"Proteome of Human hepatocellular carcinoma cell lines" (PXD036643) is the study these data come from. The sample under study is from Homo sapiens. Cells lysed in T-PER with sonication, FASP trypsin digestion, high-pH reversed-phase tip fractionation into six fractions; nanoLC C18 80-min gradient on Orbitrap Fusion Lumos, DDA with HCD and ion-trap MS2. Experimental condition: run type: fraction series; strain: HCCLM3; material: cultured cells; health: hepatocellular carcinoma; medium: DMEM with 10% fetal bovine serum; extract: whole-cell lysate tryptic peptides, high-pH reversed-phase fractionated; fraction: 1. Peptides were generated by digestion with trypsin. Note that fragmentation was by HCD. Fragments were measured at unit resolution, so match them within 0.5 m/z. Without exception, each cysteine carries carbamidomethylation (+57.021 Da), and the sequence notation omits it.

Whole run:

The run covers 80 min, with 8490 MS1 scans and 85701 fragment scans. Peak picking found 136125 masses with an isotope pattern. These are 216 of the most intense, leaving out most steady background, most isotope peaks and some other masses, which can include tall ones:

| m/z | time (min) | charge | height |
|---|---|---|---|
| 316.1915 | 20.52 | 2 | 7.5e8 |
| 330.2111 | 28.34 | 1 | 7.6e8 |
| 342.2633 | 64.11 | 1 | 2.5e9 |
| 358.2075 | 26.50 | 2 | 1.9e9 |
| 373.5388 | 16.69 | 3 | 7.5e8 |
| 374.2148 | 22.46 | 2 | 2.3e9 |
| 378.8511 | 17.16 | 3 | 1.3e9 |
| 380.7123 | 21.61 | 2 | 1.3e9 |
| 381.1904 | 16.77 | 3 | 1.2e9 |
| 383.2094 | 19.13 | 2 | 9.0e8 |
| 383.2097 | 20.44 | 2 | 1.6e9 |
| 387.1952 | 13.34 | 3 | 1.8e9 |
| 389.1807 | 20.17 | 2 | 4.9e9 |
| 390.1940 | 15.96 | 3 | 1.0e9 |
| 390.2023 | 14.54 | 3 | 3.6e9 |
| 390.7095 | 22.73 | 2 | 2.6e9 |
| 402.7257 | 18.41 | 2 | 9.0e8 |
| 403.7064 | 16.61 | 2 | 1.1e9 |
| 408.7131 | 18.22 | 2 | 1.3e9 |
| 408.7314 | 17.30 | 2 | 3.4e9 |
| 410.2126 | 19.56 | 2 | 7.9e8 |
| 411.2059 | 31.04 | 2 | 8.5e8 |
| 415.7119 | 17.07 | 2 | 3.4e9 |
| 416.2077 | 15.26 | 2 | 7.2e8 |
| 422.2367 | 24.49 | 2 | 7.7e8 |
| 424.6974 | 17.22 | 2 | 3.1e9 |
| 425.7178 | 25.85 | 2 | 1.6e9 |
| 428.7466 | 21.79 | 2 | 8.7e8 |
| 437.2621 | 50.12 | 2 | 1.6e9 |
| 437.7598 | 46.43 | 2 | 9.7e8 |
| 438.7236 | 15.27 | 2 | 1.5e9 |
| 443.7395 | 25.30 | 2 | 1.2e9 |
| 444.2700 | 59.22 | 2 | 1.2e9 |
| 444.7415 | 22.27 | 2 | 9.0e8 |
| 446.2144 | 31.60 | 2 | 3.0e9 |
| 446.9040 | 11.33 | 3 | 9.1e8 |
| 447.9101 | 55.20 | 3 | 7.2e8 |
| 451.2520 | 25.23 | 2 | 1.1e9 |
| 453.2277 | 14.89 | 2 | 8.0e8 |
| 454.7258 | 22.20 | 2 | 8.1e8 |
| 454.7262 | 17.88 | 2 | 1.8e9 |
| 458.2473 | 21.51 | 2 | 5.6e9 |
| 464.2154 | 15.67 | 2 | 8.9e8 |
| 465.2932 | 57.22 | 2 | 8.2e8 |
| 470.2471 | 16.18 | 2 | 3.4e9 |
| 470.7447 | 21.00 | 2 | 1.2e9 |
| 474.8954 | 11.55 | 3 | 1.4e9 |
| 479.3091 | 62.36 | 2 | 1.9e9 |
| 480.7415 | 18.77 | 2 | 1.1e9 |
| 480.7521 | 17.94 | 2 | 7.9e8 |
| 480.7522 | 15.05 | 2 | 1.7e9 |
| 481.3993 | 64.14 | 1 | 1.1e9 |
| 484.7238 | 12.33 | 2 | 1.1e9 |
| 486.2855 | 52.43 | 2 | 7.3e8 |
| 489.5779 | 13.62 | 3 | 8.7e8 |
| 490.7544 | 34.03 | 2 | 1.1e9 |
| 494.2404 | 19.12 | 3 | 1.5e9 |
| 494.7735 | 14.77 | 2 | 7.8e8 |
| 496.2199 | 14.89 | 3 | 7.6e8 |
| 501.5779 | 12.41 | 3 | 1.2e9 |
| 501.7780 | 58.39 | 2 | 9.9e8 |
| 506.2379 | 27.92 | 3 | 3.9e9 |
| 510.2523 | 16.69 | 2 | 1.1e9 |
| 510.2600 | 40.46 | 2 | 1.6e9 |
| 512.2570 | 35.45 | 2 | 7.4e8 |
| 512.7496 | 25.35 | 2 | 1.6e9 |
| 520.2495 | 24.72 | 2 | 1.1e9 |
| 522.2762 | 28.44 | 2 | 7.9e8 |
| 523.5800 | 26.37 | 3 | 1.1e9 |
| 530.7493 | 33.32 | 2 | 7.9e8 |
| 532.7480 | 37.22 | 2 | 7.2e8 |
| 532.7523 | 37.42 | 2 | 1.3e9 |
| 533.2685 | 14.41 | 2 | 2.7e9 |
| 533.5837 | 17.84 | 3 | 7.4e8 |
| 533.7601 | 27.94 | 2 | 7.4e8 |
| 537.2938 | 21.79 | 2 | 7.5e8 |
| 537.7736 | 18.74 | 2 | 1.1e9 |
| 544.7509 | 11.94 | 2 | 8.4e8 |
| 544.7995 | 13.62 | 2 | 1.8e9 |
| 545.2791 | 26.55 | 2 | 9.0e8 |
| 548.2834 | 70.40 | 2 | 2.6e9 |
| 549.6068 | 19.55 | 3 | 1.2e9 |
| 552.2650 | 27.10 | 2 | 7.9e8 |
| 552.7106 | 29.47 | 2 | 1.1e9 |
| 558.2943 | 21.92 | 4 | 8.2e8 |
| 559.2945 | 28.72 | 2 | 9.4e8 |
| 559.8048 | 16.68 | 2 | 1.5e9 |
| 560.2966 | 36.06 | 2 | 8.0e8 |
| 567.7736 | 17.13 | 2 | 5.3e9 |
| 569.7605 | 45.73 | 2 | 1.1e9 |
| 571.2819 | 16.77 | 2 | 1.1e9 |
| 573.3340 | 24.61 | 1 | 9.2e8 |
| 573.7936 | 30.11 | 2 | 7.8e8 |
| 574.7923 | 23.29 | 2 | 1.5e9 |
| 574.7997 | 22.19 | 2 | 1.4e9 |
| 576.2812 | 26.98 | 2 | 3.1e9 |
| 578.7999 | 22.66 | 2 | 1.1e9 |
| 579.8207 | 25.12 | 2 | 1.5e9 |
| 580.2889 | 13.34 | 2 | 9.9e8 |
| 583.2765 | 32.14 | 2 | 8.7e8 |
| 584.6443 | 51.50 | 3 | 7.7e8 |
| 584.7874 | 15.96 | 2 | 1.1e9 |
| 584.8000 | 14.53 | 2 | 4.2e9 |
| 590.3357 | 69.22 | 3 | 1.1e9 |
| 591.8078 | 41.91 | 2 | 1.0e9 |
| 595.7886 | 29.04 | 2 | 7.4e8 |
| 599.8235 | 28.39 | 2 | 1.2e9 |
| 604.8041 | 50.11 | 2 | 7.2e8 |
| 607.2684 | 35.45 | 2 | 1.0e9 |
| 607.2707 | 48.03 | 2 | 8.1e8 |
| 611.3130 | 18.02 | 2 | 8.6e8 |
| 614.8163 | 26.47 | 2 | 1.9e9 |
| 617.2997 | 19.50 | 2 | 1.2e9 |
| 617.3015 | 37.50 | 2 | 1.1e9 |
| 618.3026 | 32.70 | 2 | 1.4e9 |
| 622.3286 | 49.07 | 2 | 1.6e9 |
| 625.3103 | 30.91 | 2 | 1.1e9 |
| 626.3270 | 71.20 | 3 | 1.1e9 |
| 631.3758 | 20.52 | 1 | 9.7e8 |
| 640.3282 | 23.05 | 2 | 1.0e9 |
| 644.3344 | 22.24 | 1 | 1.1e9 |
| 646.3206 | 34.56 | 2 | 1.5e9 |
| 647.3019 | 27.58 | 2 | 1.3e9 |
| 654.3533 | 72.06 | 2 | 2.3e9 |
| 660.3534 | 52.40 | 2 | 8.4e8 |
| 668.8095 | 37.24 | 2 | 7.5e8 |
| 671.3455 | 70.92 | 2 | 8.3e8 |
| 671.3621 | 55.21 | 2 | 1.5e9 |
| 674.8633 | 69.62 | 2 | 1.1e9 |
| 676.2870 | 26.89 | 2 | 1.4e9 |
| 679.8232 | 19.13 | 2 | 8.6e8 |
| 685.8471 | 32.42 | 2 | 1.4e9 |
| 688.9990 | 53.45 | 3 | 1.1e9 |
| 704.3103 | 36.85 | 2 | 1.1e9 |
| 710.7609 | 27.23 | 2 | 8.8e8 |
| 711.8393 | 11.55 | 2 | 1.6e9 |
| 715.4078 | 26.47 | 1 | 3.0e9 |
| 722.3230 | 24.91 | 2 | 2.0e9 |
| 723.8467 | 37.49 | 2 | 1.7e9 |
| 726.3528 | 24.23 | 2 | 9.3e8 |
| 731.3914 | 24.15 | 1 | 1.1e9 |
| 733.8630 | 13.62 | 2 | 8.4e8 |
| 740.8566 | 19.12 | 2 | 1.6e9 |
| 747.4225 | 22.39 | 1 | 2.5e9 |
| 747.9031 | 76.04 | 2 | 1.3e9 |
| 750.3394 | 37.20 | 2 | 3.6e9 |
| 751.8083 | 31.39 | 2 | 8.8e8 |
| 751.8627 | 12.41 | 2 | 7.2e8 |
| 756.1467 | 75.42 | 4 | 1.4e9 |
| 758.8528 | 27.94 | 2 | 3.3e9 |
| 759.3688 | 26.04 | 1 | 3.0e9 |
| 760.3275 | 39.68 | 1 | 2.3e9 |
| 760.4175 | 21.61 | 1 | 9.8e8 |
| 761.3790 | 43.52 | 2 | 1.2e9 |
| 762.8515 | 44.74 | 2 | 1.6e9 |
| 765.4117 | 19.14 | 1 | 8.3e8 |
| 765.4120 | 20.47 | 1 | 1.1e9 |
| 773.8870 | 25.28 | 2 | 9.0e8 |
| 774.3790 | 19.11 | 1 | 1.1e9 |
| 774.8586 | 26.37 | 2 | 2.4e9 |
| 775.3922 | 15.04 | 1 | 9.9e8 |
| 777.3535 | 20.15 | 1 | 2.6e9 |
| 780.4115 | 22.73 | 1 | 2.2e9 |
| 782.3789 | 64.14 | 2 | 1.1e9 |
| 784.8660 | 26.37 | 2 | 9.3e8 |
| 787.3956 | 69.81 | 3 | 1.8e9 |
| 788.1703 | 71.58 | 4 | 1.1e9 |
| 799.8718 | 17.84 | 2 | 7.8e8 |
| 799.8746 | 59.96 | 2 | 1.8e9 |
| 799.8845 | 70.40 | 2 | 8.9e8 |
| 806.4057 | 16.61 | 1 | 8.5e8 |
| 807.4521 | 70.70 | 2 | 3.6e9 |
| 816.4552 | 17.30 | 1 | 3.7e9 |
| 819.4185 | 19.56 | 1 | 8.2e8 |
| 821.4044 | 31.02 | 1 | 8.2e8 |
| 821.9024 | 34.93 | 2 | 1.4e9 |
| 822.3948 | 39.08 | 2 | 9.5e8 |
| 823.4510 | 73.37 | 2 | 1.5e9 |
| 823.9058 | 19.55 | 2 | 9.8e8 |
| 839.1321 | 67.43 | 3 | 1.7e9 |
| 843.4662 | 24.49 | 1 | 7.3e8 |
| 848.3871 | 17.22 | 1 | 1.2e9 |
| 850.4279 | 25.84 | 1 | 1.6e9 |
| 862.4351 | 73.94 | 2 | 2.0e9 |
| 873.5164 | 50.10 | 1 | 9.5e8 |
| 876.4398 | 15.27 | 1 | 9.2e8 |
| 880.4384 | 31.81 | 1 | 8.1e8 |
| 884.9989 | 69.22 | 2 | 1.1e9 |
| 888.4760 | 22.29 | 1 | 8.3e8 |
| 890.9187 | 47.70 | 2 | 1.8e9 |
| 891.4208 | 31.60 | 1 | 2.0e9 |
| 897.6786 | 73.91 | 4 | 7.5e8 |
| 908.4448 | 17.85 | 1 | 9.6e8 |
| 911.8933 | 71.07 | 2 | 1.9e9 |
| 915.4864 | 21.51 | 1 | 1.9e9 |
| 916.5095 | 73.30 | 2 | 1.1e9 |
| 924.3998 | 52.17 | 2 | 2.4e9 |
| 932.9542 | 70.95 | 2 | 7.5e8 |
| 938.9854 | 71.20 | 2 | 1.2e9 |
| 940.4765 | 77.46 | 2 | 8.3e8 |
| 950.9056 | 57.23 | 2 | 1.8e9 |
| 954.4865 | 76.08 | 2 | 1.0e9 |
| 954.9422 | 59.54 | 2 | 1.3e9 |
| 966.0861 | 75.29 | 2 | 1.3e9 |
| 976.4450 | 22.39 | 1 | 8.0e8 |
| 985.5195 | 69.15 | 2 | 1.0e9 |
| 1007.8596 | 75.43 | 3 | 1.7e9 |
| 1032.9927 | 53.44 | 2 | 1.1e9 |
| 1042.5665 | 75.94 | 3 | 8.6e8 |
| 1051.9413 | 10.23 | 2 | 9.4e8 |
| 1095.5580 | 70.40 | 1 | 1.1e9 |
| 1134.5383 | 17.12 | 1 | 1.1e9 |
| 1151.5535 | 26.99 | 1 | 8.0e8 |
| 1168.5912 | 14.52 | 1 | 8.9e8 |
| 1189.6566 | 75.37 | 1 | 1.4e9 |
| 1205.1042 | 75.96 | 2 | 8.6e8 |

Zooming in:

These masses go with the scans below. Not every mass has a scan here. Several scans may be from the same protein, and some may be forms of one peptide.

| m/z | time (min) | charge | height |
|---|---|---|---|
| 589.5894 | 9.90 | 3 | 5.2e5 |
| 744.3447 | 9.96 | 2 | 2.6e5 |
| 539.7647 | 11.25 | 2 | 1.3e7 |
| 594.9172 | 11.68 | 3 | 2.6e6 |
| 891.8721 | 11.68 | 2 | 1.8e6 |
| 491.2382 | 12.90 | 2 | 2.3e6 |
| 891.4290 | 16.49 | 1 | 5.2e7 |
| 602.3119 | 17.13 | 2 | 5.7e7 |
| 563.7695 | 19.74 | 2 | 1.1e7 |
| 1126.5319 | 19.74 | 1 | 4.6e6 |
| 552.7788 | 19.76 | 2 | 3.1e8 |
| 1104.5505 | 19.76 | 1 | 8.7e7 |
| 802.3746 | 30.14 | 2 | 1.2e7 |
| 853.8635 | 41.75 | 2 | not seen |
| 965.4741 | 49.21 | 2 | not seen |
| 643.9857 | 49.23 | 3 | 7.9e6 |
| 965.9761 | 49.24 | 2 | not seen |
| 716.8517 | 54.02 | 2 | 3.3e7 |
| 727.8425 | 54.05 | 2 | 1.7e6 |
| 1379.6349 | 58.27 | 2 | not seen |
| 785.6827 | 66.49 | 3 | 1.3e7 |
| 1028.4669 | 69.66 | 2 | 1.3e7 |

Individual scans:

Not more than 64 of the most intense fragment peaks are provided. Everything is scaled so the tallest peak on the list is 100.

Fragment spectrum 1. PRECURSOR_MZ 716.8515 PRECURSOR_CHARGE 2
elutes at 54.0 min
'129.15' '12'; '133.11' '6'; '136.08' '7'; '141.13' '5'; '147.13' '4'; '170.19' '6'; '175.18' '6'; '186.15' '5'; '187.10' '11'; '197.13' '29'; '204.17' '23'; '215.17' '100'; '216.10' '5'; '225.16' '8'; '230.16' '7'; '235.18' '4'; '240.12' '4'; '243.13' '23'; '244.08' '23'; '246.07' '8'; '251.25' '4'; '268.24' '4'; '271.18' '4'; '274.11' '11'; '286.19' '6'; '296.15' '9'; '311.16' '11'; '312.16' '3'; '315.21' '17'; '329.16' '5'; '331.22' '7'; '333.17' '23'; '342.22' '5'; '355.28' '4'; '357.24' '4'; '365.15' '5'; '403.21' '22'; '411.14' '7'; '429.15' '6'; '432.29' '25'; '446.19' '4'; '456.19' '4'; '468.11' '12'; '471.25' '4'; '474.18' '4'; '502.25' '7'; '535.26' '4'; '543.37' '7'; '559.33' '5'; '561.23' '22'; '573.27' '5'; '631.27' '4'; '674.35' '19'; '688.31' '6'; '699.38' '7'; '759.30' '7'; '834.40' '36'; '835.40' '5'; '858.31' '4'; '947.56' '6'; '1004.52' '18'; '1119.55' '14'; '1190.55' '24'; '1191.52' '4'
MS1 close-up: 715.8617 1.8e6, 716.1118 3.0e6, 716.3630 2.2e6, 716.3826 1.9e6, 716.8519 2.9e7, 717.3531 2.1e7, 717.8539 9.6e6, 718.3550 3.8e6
What it could be:
1. EIADGLCLEVEGK (prob. 0.99)
Matched peaks: 129.15 (y1-18); 147.13 (y1); 186.15 (y2-18); 187.10 (y2-17); 204.17 (y2); 215.17 (a2); 225.16 (b2-18); 243.13 (b2); 286.19 (a3); 296.15 (b3-18); 315.21 (y3-18); 333.17 (y3); 411.14 (b4-18); 429.15 (b4); 432.29 (y4); 468.11 (b5-18); 543.37 (y5-18); 561.23 (y5); 674.35 (y6); 759.30 (b7); 834.40 (y7); 835.40 (y7 M+1); 947.56 (y8); 1004.52 (y9); 1119.55 (y10); 1190.55 (y11); 1191.52 (y11 M+1)

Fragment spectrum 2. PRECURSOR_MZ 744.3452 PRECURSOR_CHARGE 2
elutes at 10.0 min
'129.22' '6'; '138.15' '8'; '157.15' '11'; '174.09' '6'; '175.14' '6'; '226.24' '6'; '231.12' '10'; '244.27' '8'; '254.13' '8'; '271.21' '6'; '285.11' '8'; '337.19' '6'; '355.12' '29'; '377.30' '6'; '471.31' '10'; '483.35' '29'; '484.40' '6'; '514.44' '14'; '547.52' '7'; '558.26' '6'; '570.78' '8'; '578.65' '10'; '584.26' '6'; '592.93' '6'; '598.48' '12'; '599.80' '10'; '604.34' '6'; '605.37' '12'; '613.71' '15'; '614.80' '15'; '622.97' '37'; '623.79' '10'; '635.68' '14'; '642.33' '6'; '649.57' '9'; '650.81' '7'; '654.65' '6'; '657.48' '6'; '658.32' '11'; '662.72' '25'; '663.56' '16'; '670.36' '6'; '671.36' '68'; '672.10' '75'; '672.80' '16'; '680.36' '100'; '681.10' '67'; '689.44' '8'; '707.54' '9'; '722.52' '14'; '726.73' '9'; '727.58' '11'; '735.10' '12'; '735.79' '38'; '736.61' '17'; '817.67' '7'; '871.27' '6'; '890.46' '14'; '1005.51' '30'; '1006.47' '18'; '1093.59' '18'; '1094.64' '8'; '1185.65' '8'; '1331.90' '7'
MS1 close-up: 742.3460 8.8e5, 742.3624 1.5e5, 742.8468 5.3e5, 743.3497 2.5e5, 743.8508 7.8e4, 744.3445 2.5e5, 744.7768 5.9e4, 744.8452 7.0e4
What it could be: unidentified

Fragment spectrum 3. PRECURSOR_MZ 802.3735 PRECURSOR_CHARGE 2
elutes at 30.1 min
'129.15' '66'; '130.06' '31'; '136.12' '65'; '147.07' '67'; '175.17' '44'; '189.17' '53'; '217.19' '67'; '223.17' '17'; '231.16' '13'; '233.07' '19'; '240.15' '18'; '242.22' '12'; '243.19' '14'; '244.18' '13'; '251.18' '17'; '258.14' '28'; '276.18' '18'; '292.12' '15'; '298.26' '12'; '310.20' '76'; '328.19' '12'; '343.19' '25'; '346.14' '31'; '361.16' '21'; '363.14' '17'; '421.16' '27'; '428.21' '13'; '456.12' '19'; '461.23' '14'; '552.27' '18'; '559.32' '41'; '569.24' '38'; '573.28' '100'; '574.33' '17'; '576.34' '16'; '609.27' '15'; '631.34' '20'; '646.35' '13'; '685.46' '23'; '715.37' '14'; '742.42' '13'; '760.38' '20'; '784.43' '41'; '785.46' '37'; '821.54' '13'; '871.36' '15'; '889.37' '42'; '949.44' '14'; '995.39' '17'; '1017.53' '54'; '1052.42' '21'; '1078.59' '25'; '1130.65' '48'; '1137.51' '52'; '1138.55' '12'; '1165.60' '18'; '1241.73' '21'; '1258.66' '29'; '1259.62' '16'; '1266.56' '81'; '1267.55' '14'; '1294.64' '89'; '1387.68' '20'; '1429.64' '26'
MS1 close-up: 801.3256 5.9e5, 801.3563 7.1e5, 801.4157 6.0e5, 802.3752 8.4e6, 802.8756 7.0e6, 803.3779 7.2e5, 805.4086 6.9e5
What it could be:
1. SEEQLKEEGIEYK and a sodium ion in place of a proton (+21.982 Da), position not fixed by the fragments (prob. 0.90)
Matched peaks: 129.15 (y1-18); 136.12 (imm. Y); 147.07 (y1); 189.17 (a2); 217.19 (b2); 292.12 (y2-18); 310.20 (y2); 328.19 (b3-18); 346.14 (b3); 421.16 (y3-18); 456.12 (b4-18); 552.27 (y4); 559.32 (a5); 569.24 (b5-18); 609.27 (y5); 685.46 (y11-18^2+); 715.37 (b6); 742.42 (y6-18); 760.38 (y6); 871.36 (y7-18); 889.37 (y7); 995.39 (b8); 1017.53 (y8); 1052.42 (b9); 1130.65 (y9); 1165.60 (b10); 1258.66 (y10); 1259.62 (y10 M+1); 1294.64 (b11); 1387.68 (y11); 1429.64 (a12)

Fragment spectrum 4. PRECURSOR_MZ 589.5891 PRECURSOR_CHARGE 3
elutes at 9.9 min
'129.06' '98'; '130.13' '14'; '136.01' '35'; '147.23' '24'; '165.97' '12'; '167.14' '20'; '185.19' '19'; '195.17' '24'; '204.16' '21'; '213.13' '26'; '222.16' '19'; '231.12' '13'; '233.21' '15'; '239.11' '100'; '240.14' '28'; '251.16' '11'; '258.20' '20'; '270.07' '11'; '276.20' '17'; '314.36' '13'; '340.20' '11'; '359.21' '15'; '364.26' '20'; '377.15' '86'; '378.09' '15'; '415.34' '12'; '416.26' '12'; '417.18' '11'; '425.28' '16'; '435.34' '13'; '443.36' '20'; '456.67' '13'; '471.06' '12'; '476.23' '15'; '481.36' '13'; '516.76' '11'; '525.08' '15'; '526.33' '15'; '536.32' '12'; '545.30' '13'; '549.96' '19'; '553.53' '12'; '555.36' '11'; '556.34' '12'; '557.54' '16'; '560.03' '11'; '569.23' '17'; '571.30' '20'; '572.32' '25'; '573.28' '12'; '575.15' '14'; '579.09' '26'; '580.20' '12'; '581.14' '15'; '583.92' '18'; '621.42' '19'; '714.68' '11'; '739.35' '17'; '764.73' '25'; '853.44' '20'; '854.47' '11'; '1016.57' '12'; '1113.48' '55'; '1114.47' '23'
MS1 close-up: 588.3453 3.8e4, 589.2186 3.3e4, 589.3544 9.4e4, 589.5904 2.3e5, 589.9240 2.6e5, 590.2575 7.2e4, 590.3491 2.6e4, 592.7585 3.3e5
What it could be:
1. THTGEKPYNCSQCGK (prob. 0.99)
Matched peaks: 129.06 (y1-18); 136.01 (imm. Y); 147.23 (y1); 204.16 (y2); 239.11 (b2); 340.20 (b3); 364.26 (y3); 557.54 (y9^2+); 579.09 (y5); 580.20 (y5 M+1); 583.92 (p-18^3+); 621.42 (y10^2+); 714.68 (y12^2+); 739.35 (y6); 764.73 (y13^2+); 853.44 (y7); 854.47 (y7 M+1); 1016.57 (y8); 1113.48 (y9); 1114.47 (y9 M+1)

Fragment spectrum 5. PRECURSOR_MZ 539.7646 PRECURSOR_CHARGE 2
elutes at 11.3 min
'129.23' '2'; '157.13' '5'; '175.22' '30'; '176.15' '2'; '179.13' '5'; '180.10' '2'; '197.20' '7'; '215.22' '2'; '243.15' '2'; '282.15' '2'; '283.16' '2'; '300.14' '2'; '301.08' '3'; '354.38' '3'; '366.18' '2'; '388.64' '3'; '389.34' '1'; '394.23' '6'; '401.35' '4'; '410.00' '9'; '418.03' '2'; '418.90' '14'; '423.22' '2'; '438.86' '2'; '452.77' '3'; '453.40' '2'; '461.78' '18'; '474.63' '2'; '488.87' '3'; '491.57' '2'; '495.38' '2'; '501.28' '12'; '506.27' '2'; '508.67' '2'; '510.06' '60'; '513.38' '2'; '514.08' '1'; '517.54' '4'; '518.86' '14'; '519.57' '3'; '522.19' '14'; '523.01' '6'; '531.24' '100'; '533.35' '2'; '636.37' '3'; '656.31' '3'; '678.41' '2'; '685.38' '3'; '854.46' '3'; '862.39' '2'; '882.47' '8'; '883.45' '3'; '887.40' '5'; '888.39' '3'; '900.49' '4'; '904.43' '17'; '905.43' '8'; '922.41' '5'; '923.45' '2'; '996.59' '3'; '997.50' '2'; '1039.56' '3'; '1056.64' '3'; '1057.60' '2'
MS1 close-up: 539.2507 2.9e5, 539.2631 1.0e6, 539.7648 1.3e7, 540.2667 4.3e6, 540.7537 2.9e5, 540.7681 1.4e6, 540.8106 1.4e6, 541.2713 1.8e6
What it could be:
1. LEEQRPER with a sodium ion in place of a proton (+21.982 Da); the site is not settled (prob. 0.90)
Matched peaks: 157.13 (y1-18); 175.22 (y1); 394.23 (b3); 401.35 (y3); 410.00 (y6-18^2+); 418.90 (y6^2+); 452.77 (b7^2+); 522.19 (b4); 523.01 (b4 M+1); 531.24 (p-18^2+); 678.41 (b5); 685.38 (y5); 887.40 (b7-17); 888.39 (b7-17 M+1); 904.43 (b7); 905.43 (b7 M+1)

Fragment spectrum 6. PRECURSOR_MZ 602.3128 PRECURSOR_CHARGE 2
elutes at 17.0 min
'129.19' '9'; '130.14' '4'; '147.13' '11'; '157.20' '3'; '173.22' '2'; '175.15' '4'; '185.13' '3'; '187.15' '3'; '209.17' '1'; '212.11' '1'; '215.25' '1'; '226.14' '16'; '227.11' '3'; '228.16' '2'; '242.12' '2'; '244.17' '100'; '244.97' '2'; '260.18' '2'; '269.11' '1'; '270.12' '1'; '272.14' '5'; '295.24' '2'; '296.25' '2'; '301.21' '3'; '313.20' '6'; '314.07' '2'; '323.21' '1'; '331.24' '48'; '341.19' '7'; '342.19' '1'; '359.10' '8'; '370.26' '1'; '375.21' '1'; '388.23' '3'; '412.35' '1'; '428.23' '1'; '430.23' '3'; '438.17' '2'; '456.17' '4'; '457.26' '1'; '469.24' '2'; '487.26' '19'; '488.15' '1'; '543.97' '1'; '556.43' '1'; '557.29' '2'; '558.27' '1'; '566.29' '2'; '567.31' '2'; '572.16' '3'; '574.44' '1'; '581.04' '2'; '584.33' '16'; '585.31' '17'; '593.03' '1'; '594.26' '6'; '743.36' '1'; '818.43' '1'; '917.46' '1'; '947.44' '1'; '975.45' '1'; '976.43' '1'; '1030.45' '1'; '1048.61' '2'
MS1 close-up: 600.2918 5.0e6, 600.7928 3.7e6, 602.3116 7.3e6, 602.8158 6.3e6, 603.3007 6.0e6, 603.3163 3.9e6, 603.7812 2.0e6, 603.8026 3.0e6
What it could be:
1. ENSLENEKLK (prob. 0.99)
Matched peaks: 129.19 (y1-18); 147.13 (y1); 226.14 (b2-18); 242.12 (y2-18); 244.17 (b2); 313.20 (b3-18); 331.24 (b3); 388.23 (y3)

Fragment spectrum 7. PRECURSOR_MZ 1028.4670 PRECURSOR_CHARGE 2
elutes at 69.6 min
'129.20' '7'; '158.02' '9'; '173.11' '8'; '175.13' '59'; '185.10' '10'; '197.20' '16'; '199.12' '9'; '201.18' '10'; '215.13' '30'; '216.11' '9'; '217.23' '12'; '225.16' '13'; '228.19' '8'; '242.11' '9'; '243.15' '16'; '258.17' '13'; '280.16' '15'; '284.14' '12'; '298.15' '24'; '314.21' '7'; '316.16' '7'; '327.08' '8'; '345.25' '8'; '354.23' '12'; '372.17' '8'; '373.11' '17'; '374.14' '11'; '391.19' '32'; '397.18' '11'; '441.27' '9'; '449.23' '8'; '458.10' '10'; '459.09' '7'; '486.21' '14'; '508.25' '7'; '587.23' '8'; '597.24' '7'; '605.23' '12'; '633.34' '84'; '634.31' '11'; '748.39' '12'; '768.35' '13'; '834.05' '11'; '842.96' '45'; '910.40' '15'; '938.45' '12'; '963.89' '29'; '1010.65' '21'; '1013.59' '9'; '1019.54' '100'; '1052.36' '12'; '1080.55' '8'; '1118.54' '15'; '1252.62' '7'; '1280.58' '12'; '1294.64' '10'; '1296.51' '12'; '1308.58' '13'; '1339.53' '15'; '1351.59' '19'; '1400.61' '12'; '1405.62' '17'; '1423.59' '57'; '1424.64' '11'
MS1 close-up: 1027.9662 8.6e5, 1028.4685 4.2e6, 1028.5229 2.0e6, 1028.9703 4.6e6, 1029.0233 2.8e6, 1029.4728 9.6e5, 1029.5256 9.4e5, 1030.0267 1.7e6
What it could be: no confident match

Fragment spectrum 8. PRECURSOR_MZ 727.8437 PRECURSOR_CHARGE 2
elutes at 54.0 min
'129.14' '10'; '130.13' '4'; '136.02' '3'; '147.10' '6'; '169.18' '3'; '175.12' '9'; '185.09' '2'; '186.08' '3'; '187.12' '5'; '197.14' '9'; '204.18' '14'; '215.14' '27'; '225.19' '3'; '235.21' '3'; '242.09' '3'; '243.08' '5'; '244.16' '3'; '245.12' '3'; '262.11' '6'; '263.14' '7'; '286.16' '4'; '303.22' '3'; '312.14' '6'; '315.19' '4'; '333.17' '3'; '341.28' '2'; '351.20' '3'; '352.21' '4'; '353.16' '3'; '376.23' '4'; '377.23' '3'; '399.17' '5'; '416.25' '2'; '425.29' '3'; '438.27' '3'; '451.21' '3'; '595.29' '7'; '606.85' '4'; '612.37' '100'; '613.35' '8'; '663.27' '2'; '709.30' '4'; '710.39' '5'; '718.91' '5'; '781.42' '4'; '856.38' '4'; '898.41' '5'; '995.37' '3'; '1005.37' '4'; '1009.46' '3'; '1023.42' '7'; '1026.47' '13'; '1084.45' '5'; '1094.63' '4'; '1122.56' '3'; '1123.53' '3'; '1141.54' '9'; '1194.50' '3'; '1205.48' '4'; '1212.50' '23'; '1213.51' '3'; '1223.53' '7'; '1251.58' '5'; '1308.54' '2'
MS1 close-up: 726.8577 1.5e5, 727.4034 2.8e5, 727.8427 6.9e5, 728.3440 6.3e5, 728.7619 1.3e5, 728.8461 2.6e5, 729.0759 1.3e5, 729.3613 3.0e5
Relative to scan 1, the neutral mass is about 21.98 Da heavier. The peaks in common include that scan's b2, y1, y2 and y3. Moved by the same mass: that scan's y7 to 856.38, y9 to 1026.47, y10 to 1141.54, y11 to 1212.50.
What it could be:
1. EIADGLCLEVEGK + a sodium ion in place of a proton (+21.982 Da) (site open) (prob. 0.90)
Matched peaks: 129.14 (y1-18); 147.10 (y1); 186.08 (y2-18); 187.12 (y2-17); 204.18 (y2); 215.14 (a2); 225.19 (b2-18); 243.08 (b2); 286.16 (a3); 315.19 (y3-18); 333.17 (y3); 606.85 (y11^2+); 663.27 (y12^2+); 718.91 (p-18^2+); 856.38 (y7); 1005.37 (b9-18); 1009.46 (y9-17); 1023.42 (b9); 1026.47 (y9); 1122.56 (b10); 1141.54 (y10); 1194.50 (y11-18); 1212.50 (y11); 1213.51 (y11 M+1); 1223.53 (a11); 1251.58 (b11); 1308.54 (b12)

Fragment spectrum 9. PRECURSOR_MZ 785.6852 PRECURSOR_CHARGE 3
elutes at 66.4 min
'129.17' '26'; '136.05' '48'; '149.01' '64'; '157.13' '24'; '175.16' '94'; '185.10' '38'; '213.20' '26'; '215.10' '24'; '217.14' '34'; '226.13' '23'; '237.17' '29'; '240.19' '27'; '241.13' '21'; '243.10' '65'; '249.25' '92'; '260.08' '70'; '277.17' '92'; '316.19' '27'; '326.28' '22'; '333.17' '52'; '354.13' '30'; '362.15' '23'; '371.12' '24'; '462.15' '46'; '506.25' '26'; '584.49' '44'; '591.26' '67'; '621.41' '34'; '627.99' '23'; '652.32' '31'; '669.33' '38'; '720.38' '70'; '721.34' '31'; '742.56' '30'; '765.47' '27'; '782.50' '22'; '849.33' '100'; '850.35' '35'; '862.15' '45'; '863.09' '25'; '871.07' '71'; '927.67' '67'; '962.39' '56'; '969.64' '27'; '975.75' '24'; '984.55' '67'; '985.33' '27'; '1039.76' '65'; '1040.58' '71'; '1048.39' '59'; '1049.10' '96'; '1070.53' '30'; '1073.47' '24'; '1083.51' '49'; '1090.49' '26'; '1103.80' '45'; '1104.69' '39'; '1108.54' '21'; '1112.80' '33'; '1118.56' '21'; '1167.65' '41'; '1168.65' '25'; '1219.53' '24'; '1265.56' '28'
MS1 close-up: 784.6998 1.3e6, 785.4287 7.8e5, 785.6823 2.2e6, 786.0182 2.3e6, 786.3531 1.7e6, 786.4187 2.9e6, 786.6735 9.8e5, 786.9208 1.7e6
What it could be: not identified

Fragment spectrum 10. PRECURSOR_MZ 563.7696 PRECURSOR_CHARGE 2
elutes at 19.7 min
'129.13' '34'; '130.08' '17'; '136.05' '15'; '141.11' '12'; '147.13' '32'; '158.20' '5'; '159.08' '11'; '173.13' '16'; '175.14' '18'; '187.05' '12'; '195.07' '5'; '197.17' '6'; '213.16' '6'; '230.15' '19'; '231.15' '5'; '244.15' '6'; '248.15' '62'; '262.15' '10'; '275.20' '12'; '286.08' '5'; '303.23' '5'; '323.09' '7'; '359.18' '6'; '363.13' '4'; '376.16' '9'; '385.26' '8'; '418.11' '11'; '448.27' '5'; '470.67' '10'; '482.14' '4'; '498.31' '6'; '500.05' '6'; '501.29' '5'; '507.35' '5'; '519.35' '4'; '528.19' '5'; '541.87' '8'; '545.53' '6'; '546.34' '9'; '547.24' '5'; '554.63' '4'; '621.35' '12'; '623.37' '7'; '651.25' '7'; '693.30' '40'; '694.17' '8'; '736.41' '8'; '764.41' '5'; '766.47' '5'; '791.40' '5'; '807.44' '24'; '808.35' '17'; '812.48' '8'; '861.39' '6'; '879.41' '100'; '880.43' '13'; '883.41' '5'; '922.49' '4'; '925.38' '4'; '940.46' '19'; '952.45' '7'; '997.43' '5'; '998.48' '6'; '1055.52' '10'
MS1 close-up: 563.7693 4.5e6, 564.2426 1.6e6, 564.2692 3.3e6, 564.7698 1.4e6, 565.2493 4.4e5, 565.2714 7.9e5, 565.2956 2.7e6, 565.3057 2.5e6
What it could be:
1. ADGGTQVIDTK with a sodium ion in place of a proton (+21.982 Da); the site is not settled (prob. 0.90)
Matched peaks: 129.13 (y1-18); 147.13 (y1); 159.08 (a2); 187.05 (b2); 230.15 (y2-18); 244.15 (b3); 248.15 (y2); 385.26 (y3); 470.67 (y9^2+); 498.31 (y4); 861.39 (b9-18); 879.41 (b9); 880.43 (b9 M+1); 883.41 (y8); 922.49 (y9-18); 940.46 (y9); 952.45 (a10); 1055.52 (y10)

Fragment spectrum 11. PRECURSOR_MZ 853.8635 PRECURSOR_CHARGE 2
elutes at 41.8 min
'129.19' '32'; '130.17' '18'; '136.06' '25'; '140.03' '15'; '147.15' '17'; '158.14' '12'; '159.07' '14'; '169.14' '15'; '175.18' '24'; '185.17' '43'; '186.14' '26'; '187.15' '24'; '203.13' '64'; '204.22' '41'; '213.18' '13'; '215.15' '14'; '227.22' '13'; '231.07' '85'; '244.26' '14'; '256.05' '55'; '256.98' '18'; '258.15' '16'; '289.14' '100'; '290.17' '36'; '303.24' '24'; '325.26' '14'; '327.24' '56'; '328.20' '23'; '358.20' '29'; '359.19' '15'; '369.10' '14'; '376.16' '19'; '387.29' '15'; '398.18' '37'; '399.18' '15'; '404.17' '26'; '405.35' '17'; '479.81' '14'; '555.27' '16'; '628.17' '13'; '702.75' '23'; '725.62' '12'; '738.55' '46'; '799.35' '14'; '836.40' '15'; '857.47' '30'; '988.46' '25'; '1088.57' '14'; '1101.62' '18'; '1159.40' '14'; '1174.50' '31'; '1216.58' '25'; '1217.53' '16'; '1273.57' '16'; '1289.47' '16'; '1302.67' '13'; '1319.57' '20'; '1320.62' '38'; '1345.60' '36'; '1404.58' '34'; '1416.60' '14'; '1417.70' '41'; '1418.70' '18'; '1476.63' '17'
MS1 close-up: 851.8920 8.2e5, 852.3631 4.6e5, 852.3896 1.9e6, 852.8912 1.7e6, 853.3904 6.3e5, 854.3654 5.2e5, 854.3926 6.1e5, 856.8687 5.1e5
What it could be:
1. TEMEDLMSSKDDVGK with a sodium ion in place of a proton (+21.982 Da); the site is not settled (prob. 0.90)
Matched peaks: 129.19 (y1-18); 147.15 (y1); 203.13 (a2); 213.18 (b2-18); 231.07 (b2); 303.24 (y3); 555.27 (y5); 702.75 (b12^2+); 857.47 (y8); 988.46 (y9); 1101.62 (y10); 1216.58 (y11); 1217.53 (y11 M+1); 1345.60 (y12); 1404.58 (b12); 1476.63 (y13)

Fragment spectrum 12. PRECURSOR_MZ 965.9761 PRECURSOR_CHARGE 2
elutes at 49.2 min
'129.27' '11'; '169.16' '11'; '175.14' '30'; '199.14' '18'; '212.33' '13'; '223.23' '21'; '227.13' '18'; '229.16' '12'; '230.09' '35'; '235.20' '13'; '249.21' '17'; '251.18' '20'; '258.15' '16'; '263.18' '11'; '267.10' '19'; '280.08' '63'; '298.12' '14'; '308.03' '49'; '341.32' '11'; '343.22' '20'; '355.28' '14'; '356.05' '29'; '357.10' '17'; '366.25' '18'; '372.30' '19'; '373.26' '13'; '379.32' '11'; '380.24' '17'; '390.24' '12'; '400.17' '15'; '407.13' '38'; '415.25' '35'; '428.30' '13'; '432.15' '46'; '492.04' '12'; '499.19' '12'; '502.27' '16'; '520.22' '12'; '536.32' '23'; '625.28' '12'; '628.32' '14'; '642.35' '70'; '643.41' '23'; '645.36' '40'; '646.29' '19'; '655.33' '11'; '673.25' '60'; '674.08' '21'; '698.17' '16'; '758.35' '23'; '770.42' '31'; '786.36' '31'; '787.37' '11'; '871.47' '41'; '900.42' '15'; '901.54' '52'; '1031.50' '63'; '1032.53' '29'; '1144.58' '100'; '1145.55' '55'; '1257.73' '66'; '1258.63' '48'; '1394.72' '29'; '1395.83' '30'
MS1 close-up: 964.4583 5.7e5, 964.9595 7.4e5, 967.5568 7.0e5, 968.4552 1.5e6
What it could be:
1. CFVEHILCTKPLPCR selected as M+1 (prob. 0.99)
Matched peaks: 175.14 (y1); 280.08 (a2); 308.03 (b2); 407.13 (b3); 432.15 (y3); 536.32 (b4); 625.28 (y5-17); 642.35 (y5); 643.41 (y5 M+1); 655.33 (b5-18); 673.25 (b5); 674.08 (b5 M+1); 758.35 (a6); 770.42 (y6); 786.36 (b6); 787.37 (b6 M+1); 871.47 (y7); 1031.50 (y8); 1032.53 (y8 M+1); 1144.58 (y9); 1145.55 (y9 M+1); 1257.73 (y10); 1258.63 (y10 M+1); 1394.72 (y11); 1395.83 (y11 M+1)

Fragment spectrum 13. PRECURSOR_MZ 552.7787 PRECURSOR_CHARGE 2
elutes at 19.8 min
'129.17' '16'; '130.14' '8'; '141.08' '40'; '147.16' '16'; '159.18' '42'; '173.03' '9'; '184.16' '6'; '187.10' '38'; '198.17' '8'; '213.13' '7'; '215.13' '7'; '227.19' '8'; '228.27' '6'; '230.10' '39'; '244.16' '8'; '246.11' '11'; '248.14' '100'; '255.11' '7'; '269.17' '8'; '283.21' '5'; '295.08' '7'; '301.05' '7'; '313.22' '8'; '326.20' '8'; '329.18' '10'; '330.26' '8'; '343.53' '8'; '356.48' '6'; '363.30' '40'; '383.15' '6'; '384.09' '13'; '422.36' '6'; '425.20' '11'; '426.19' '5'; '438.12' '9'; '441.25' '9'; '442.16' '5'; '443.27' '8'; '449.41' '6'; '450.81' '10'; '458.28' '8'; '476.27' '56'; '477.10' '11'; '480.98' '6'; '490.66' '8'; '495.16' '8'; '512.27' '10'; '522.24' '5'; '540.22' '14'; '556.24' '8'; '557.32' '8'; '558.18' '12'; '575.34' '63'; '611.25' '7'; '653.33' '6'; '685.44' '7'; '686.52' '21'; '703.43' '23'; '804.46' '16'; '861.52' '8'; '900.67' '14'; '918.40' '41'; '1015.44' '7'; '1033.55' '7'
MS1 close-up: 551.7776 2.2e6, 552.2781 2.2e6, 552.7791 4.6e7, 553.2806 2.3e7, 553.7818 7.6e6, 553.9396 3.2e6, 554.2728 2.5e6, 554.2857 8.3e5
Relative to scan 10, the neutral mass is about 21.98 Da lighter. The peaks in common include scan 10's b2, b3, y1 and y2. Moved by the same mass: scan 10's y3 to 363.30, y4 to 476.27, y8 to 861.52, y9 to 918.40, y10 to 1033.55.
What it could be:
1. ADGGTQVIDTK (prob. 0.99)
Matched peaks: 129.17 (y1-18); 147.16 (y1); 159.18 (a2); 187.10 (b2); 244.16 (b3); 248.14 (y2); 283.21 (b4-18); 301.05 (b4); 363.30 (y3); 384.09 (b5-18); 450.81 (y9-18^2+); 458.28 (y4-18); 476.27 (y4); 477.10 (y4 M+1); 512.27 (b6-18); 557.32 (y5-18); 575.34 (y5); 611.25 (b7-18); 685.44 (y6-18); 703.43 (y6); 804.46 (y7); 861.52 (y8); 918.40 (y9); 1015.44 (y10-18); 1033.55 (y10)

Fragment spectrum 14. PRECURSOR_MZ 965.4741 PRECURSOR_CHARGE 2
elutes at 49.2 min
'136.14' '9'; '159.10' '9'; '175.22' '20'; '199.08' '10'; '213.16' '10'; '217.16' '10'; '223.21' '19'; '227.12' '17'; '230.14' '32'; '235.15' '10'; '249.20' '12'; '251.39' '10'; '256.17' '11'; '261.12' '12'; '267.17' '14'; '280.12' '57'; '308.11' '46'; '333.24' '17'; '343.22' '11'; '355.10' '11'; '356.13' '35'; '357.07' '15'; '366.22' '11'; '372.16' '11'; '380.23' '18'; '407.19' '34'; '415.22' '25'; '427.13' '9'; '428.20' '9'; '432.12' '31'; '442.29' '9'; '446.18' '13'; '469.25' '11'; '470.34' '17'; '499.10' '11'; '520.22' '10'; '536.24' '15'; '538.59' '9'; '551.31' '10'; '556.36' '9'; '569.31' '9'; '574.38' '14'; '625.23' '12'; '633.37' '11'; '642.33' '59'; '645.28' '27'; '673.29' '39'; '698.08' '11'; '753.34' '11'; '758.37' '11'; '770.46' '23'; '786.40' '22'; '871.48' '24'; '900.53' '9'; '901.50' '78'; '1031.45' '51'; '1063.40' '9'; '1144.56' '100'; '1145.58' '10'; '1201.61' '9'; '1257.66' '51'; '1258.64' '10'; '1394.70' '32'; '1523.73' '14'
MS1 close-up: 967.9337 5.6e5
What it could be:
1. CFVEHILCTKPLPCR (prob. 0.99)
Matched peaks: 175.22 (y1); 280.12 (a2); 308.11 (b2); 407.19 (b3); 415.22 (y3-17); 432.12 (y3); 536.24 (b4); 625.23 (y5-17); 642.33 (y5); 645.28 (a5); 673.29 (b5); 698.08 (y11^2+); 753.34 (y6-17 or y12-18^2+); 758.37 (a6); 770.46 (y6); 786.40 (b6); 871.48 (y7); 1031.45 (y8); 1144.56 (y9); 1145.58 (y9 M+1); 1257.66 (y10); 1258.64 (y10 M+1); 1394.70 (y11); 1523.73 (y12)

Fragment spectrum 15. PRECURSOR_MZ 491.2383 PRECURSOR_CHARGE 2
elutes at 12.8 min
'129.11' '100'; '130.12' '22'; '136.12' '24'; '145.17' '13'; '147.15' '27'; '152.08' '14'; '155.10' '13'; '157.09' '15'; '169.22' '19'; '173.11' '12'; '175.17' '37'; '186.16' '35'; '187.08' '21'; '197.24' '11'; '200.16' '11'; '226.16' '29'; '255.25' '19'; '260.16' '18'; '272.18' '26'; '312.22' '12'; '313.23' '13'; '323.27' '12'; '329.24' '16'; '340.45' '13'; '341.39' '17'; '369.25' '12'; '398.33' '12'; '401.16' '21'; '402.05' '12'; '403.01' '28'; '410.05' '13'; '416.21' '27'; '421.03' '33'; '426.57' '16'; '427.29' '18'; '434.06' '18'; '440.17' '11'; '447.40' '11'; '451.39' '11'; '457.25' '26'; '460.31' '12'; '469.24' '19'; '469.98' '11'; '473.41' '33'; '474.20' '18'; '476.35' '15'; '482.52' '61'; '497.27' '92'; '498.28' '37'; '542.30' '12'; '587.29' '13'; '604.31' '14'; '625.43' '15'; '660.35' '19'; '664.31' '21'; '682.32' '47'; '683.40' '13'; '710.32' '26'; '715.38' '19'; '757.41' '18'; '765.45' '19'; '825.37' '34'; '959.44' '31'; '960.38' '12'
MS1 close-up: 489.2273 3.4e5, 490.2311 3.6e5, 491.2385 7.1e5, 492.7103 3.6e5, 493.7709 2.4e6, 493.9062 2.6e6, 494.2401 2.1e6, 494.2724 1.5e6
What it could be:
1. QMHQNAPR (prob. 0.70)
Matched peaks: 157.09 (y1-18); 175.17 (y1); 260.16 (b2); 272.18 (y2); 369.25 (a3); 427.29 (y7^2+); 457.25 (y4); 482.52 (p-18^2+); 710.32 (b6)

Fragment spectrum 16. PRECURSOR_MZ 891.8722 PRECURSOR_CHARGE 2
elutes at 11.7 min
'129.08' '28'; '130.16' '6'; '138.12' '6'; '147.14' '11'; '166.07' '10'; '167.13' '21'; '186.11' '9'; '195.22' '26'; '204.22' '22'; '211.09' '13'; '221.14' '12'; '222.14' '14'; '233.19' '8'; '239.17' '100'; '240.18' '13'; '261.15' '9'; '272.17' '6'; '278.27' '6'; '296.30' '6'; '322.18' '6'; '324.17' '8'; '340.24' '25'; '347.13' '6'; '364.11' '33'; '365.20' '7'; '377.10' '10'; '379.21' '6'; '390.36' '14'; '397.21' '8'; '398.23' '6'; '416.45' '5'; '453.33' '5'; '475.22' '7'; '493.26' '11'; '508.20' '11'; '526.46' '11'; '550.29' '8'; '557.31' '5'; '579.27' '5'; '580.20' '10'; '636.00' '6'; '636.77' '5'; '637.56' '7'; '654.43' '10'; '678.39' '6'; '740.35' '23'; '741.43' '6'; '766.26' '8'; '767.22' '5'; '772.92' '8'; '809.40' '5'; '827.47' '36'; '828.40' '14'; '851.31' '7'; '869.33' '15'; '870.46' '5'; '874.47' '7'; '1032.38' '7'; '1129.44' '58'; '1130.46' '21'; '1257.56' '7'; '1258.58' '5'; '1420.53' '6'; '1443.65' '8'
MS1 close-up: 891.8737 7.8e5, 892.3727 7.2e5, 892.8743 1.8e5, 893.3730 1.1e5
What it could be:
1. THTGEKPYECSECGK (prob. 0.99)
Matched peaks: 129.08 (y1-18); 147.14 (y1); 186.11 (y2-18); 204.22 (y2); 211.09 (a2); 221.14 (b2-18); 222.14 (b2-17); 239.17 (b2); 322.18 (b3-18); 340.24 (b3); 347.13 (y3-17); 364.11 (y3); 365.20 (y3 M+1); 379.21 (b4-18); 397.21 (b4); 475.22 (y4-18); 493.26 (y4); 508.20 (b5-18); 526.46 (b5); 580.20 (y5); 654.43 (b6); 740.35 (y6); 741.43 (y6 M+1); 772.92 (y13^2+); 851.31 (y7-18); 869.33 (y7); 870.46 (y7 M+1); 1032.38 (y8); 1129.44 (y9); 1130.46 (y9 M+1); 1257.56 (y10); 1258.58 (y10 M+1); 1443.65 (y12)

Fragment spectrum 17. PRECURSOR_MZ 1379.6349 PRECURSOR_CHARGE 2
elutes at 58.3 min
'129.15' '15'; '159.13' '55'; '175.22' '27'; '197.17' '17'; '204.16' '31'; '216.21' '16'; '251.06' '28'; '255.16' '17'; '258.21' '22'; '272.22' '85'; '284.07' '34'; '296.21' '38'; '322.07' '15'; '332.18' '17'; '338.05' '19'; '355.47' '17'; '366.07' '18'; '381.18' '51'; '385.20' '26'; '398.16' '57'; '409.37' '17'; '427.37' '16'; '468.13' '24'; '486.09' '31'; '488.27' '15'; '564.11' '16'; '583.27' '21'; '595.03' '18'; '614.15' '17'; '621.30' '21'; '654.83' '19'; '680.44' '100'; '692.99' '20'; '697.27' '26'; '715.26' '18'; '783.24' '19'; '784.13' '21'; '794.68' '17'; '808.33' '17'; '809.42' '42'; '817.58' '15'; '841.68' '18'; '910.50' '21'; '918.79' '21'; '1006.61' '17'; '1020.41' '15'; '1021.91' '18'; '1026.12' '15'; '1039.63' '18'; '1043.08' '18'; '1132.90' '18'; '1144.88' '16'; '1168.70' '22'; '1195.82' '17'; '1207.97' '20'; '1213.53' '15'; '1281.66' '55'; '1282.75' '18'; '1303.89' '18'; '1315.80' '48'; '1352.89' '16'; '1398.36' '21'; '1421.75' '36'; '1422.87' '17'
What it could be:
1. NPWSDDESKSESDLEETEPVVIPR (prob. 0.99)
Matched peaks: 159.13 (imm. W); 175.22 (y1); 255.16 (y2-17); 272.22 (y2); 381.18 (b3-17); 385.20 (y3); 398.16 (b3); 468.13 (b4-17); 583.27 (y5 or b5-17); 680.44 (y6); 697.27 (b6-18); 715.26 (b6); 809.42 (y7); 910.50 (y8); 1039.63 (y9); 1168.70 (y10); 1281.66 (y11); 1282.75 (y11 M+1)

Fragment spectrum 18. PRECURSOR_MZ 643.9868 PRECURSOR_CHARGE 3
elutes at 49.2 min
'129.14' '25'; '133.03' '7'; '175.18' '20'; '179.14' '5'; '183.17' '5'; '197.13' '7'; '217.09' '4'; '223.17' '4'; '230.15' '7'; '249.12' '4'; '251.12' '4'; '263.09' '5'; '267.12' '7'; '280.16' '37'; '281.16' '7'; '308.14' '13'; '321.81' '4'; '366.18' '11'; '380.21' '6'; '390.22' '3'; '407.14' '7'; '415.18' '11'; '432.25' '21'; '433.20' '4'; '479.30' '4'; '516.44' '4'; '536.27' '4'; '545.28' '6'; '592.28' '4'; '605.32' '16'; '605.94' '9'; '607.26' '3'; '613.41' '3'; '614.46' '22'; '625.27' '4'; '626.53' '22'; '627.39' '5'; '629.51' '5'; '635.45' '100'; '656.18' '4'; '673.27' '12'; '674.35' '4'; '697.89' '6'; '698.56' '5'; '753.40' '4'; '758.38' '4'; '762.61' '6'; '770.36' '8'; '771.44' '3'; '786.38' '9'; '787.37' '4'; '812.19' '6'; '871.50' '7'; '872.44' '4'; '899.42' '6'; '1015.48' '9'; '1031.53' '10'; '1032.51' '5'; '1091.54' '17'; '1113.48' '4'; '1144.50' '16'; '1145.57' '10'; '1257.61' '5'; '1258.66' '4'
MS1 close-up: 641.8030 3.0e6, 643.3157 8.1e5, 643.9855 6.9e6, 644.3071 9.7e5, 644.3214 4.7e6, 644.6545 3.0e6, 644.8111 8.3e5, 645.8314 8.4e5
The same neutral mass as scan 14, at another charge and at about the same time. The peaks in common include that scan's y1, y3, y6, y7, y8, y9, y10 and y11^2+.
What it could be:
1. CFVEHILCTKPLPCR (prob. 0.99)
Matched peaks: 133.03 (a1); 175.18 (y1); 280.16 (a2); 308.14 (b2); 321.81 (y5^2+); 407.14 (b3); 415.18 (y3-17); 432.25 (y3); 433.20 (y3 M+1); 516.44 (y8^2+); 536.27 (b4); 545.28 (y4); 629.51 (y10^2+); 673.27 (b5); 674.35 (b5 M+1); 697.89 (y11^2+); 758.38 (a6); 762.61 (y12^2+); 770.36 (y6); 771.44 (y6 M+1); 786.38 (b6); 787.37 (b6 M+1); 812.19 (y13^2+); 871.50 (y7); 872.44 (y7 M+1); 899.42 (b7); 1031.53 (y8); 1032.51 (y8 M+1); 1144.50 (y9); 1145.57 (y9 M+1); 1257.61 (y10); 1258.66 (y10 M+1)

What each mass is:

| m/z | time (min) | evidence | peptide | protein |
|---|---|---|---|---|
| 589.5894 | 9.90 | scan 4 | THTGEKPYNCSQCGK | ZNF84 |
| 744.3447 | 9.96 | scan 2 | unknown | - |
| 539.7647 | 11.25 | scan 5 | LEEQRPER + a sodium ion in place of a proton (+21.982 Da) (site open) | TPT1 (or a close relative) |
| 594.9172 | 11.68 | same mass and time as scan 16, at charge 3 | THTGEKPYECSECGK | ZNF84 (or a close relative) |
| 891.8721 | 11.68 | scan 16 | THTGEKPYECSECGK | ZNF84 (or a close relative) |
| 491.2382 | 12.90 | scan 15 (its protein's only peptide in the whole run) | QMHQNAPR (uncertain) | BRWD1, if the peptide is right (rests on one peptide) |
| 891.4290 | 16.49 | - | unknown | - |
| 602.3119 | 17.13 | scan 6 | ENSLENEKLK | GLMN |
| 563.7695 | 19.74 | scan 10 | ADGGTQVIDTK and a sodium ion in place of a proton (+21.982 Da), position not fixed by the fragments | DLD |
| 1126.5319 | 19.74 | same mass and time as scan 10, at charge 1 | ADGGTQVIDTK with a sodium ion in place of a proton (+21.982 Da); the site is not settled | DLD |
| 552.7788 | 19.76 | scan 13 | ADGGTQVIDTK | DLD |
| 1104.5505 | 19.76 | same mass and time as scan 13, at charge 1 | ADGGTQVIDTK | DLD |
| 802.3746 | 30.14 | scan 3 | SEEQLKEEGIEYK plus a sodium ion in place of a proton (+21.982 Da), site not determined | DLD |
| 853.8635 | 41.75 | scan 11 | TEMEDLMSSKDDVGK with a sodium ion in place of a proton (+21.982 Da); the site is not settled | MYH9 |
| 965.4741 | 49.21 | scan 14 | CFVEHILCTKPLPCR | NUP88 |
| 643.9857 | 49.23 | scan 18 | CFVEHILCTKPLPCR | NUP88 |
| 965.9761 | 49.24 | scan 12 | CFVEHILCTKPLPCR selected as M+1 | NUP88 |
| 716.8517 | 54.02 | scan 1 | EIADGLCLEVEGK | TPT1 |
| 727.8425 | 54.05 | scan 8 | EIADGLCLEVEGK + a sodium ion in place of a proton (+21.982 Da) (site open) | TPT1 |
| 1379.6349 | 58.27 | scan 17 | NPWSDDESKSESDLEETEPVVIPR | TOP2B |
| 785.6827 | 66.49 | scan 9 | unknown | - |
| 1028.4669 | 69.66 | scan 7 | unknown | - |

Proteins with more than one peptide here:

- Scans 1, 5 and 8: 2 peptides of Translationally-controlled tumor protein (TPT1, P13693). These scans cover residues 22-34 and 103-110 of its 172 residues. 1 of the peptides could also come from a close relative.
- Scans 3, 10 and 13: 2 peptides of Dihydrolipoyl dehydrogenase, mitochondrial (DLD, P09622). These scans cover residues 167-177 and 405-417 of its 509 residues.
- Scans 4 and 16: 2 peptides of Zinc finger protein 84 (ZNF84, P51523). These scans cover residues 256-270 and 480-494 of its 738 residues. 1 of the peptides could also come from a close relative.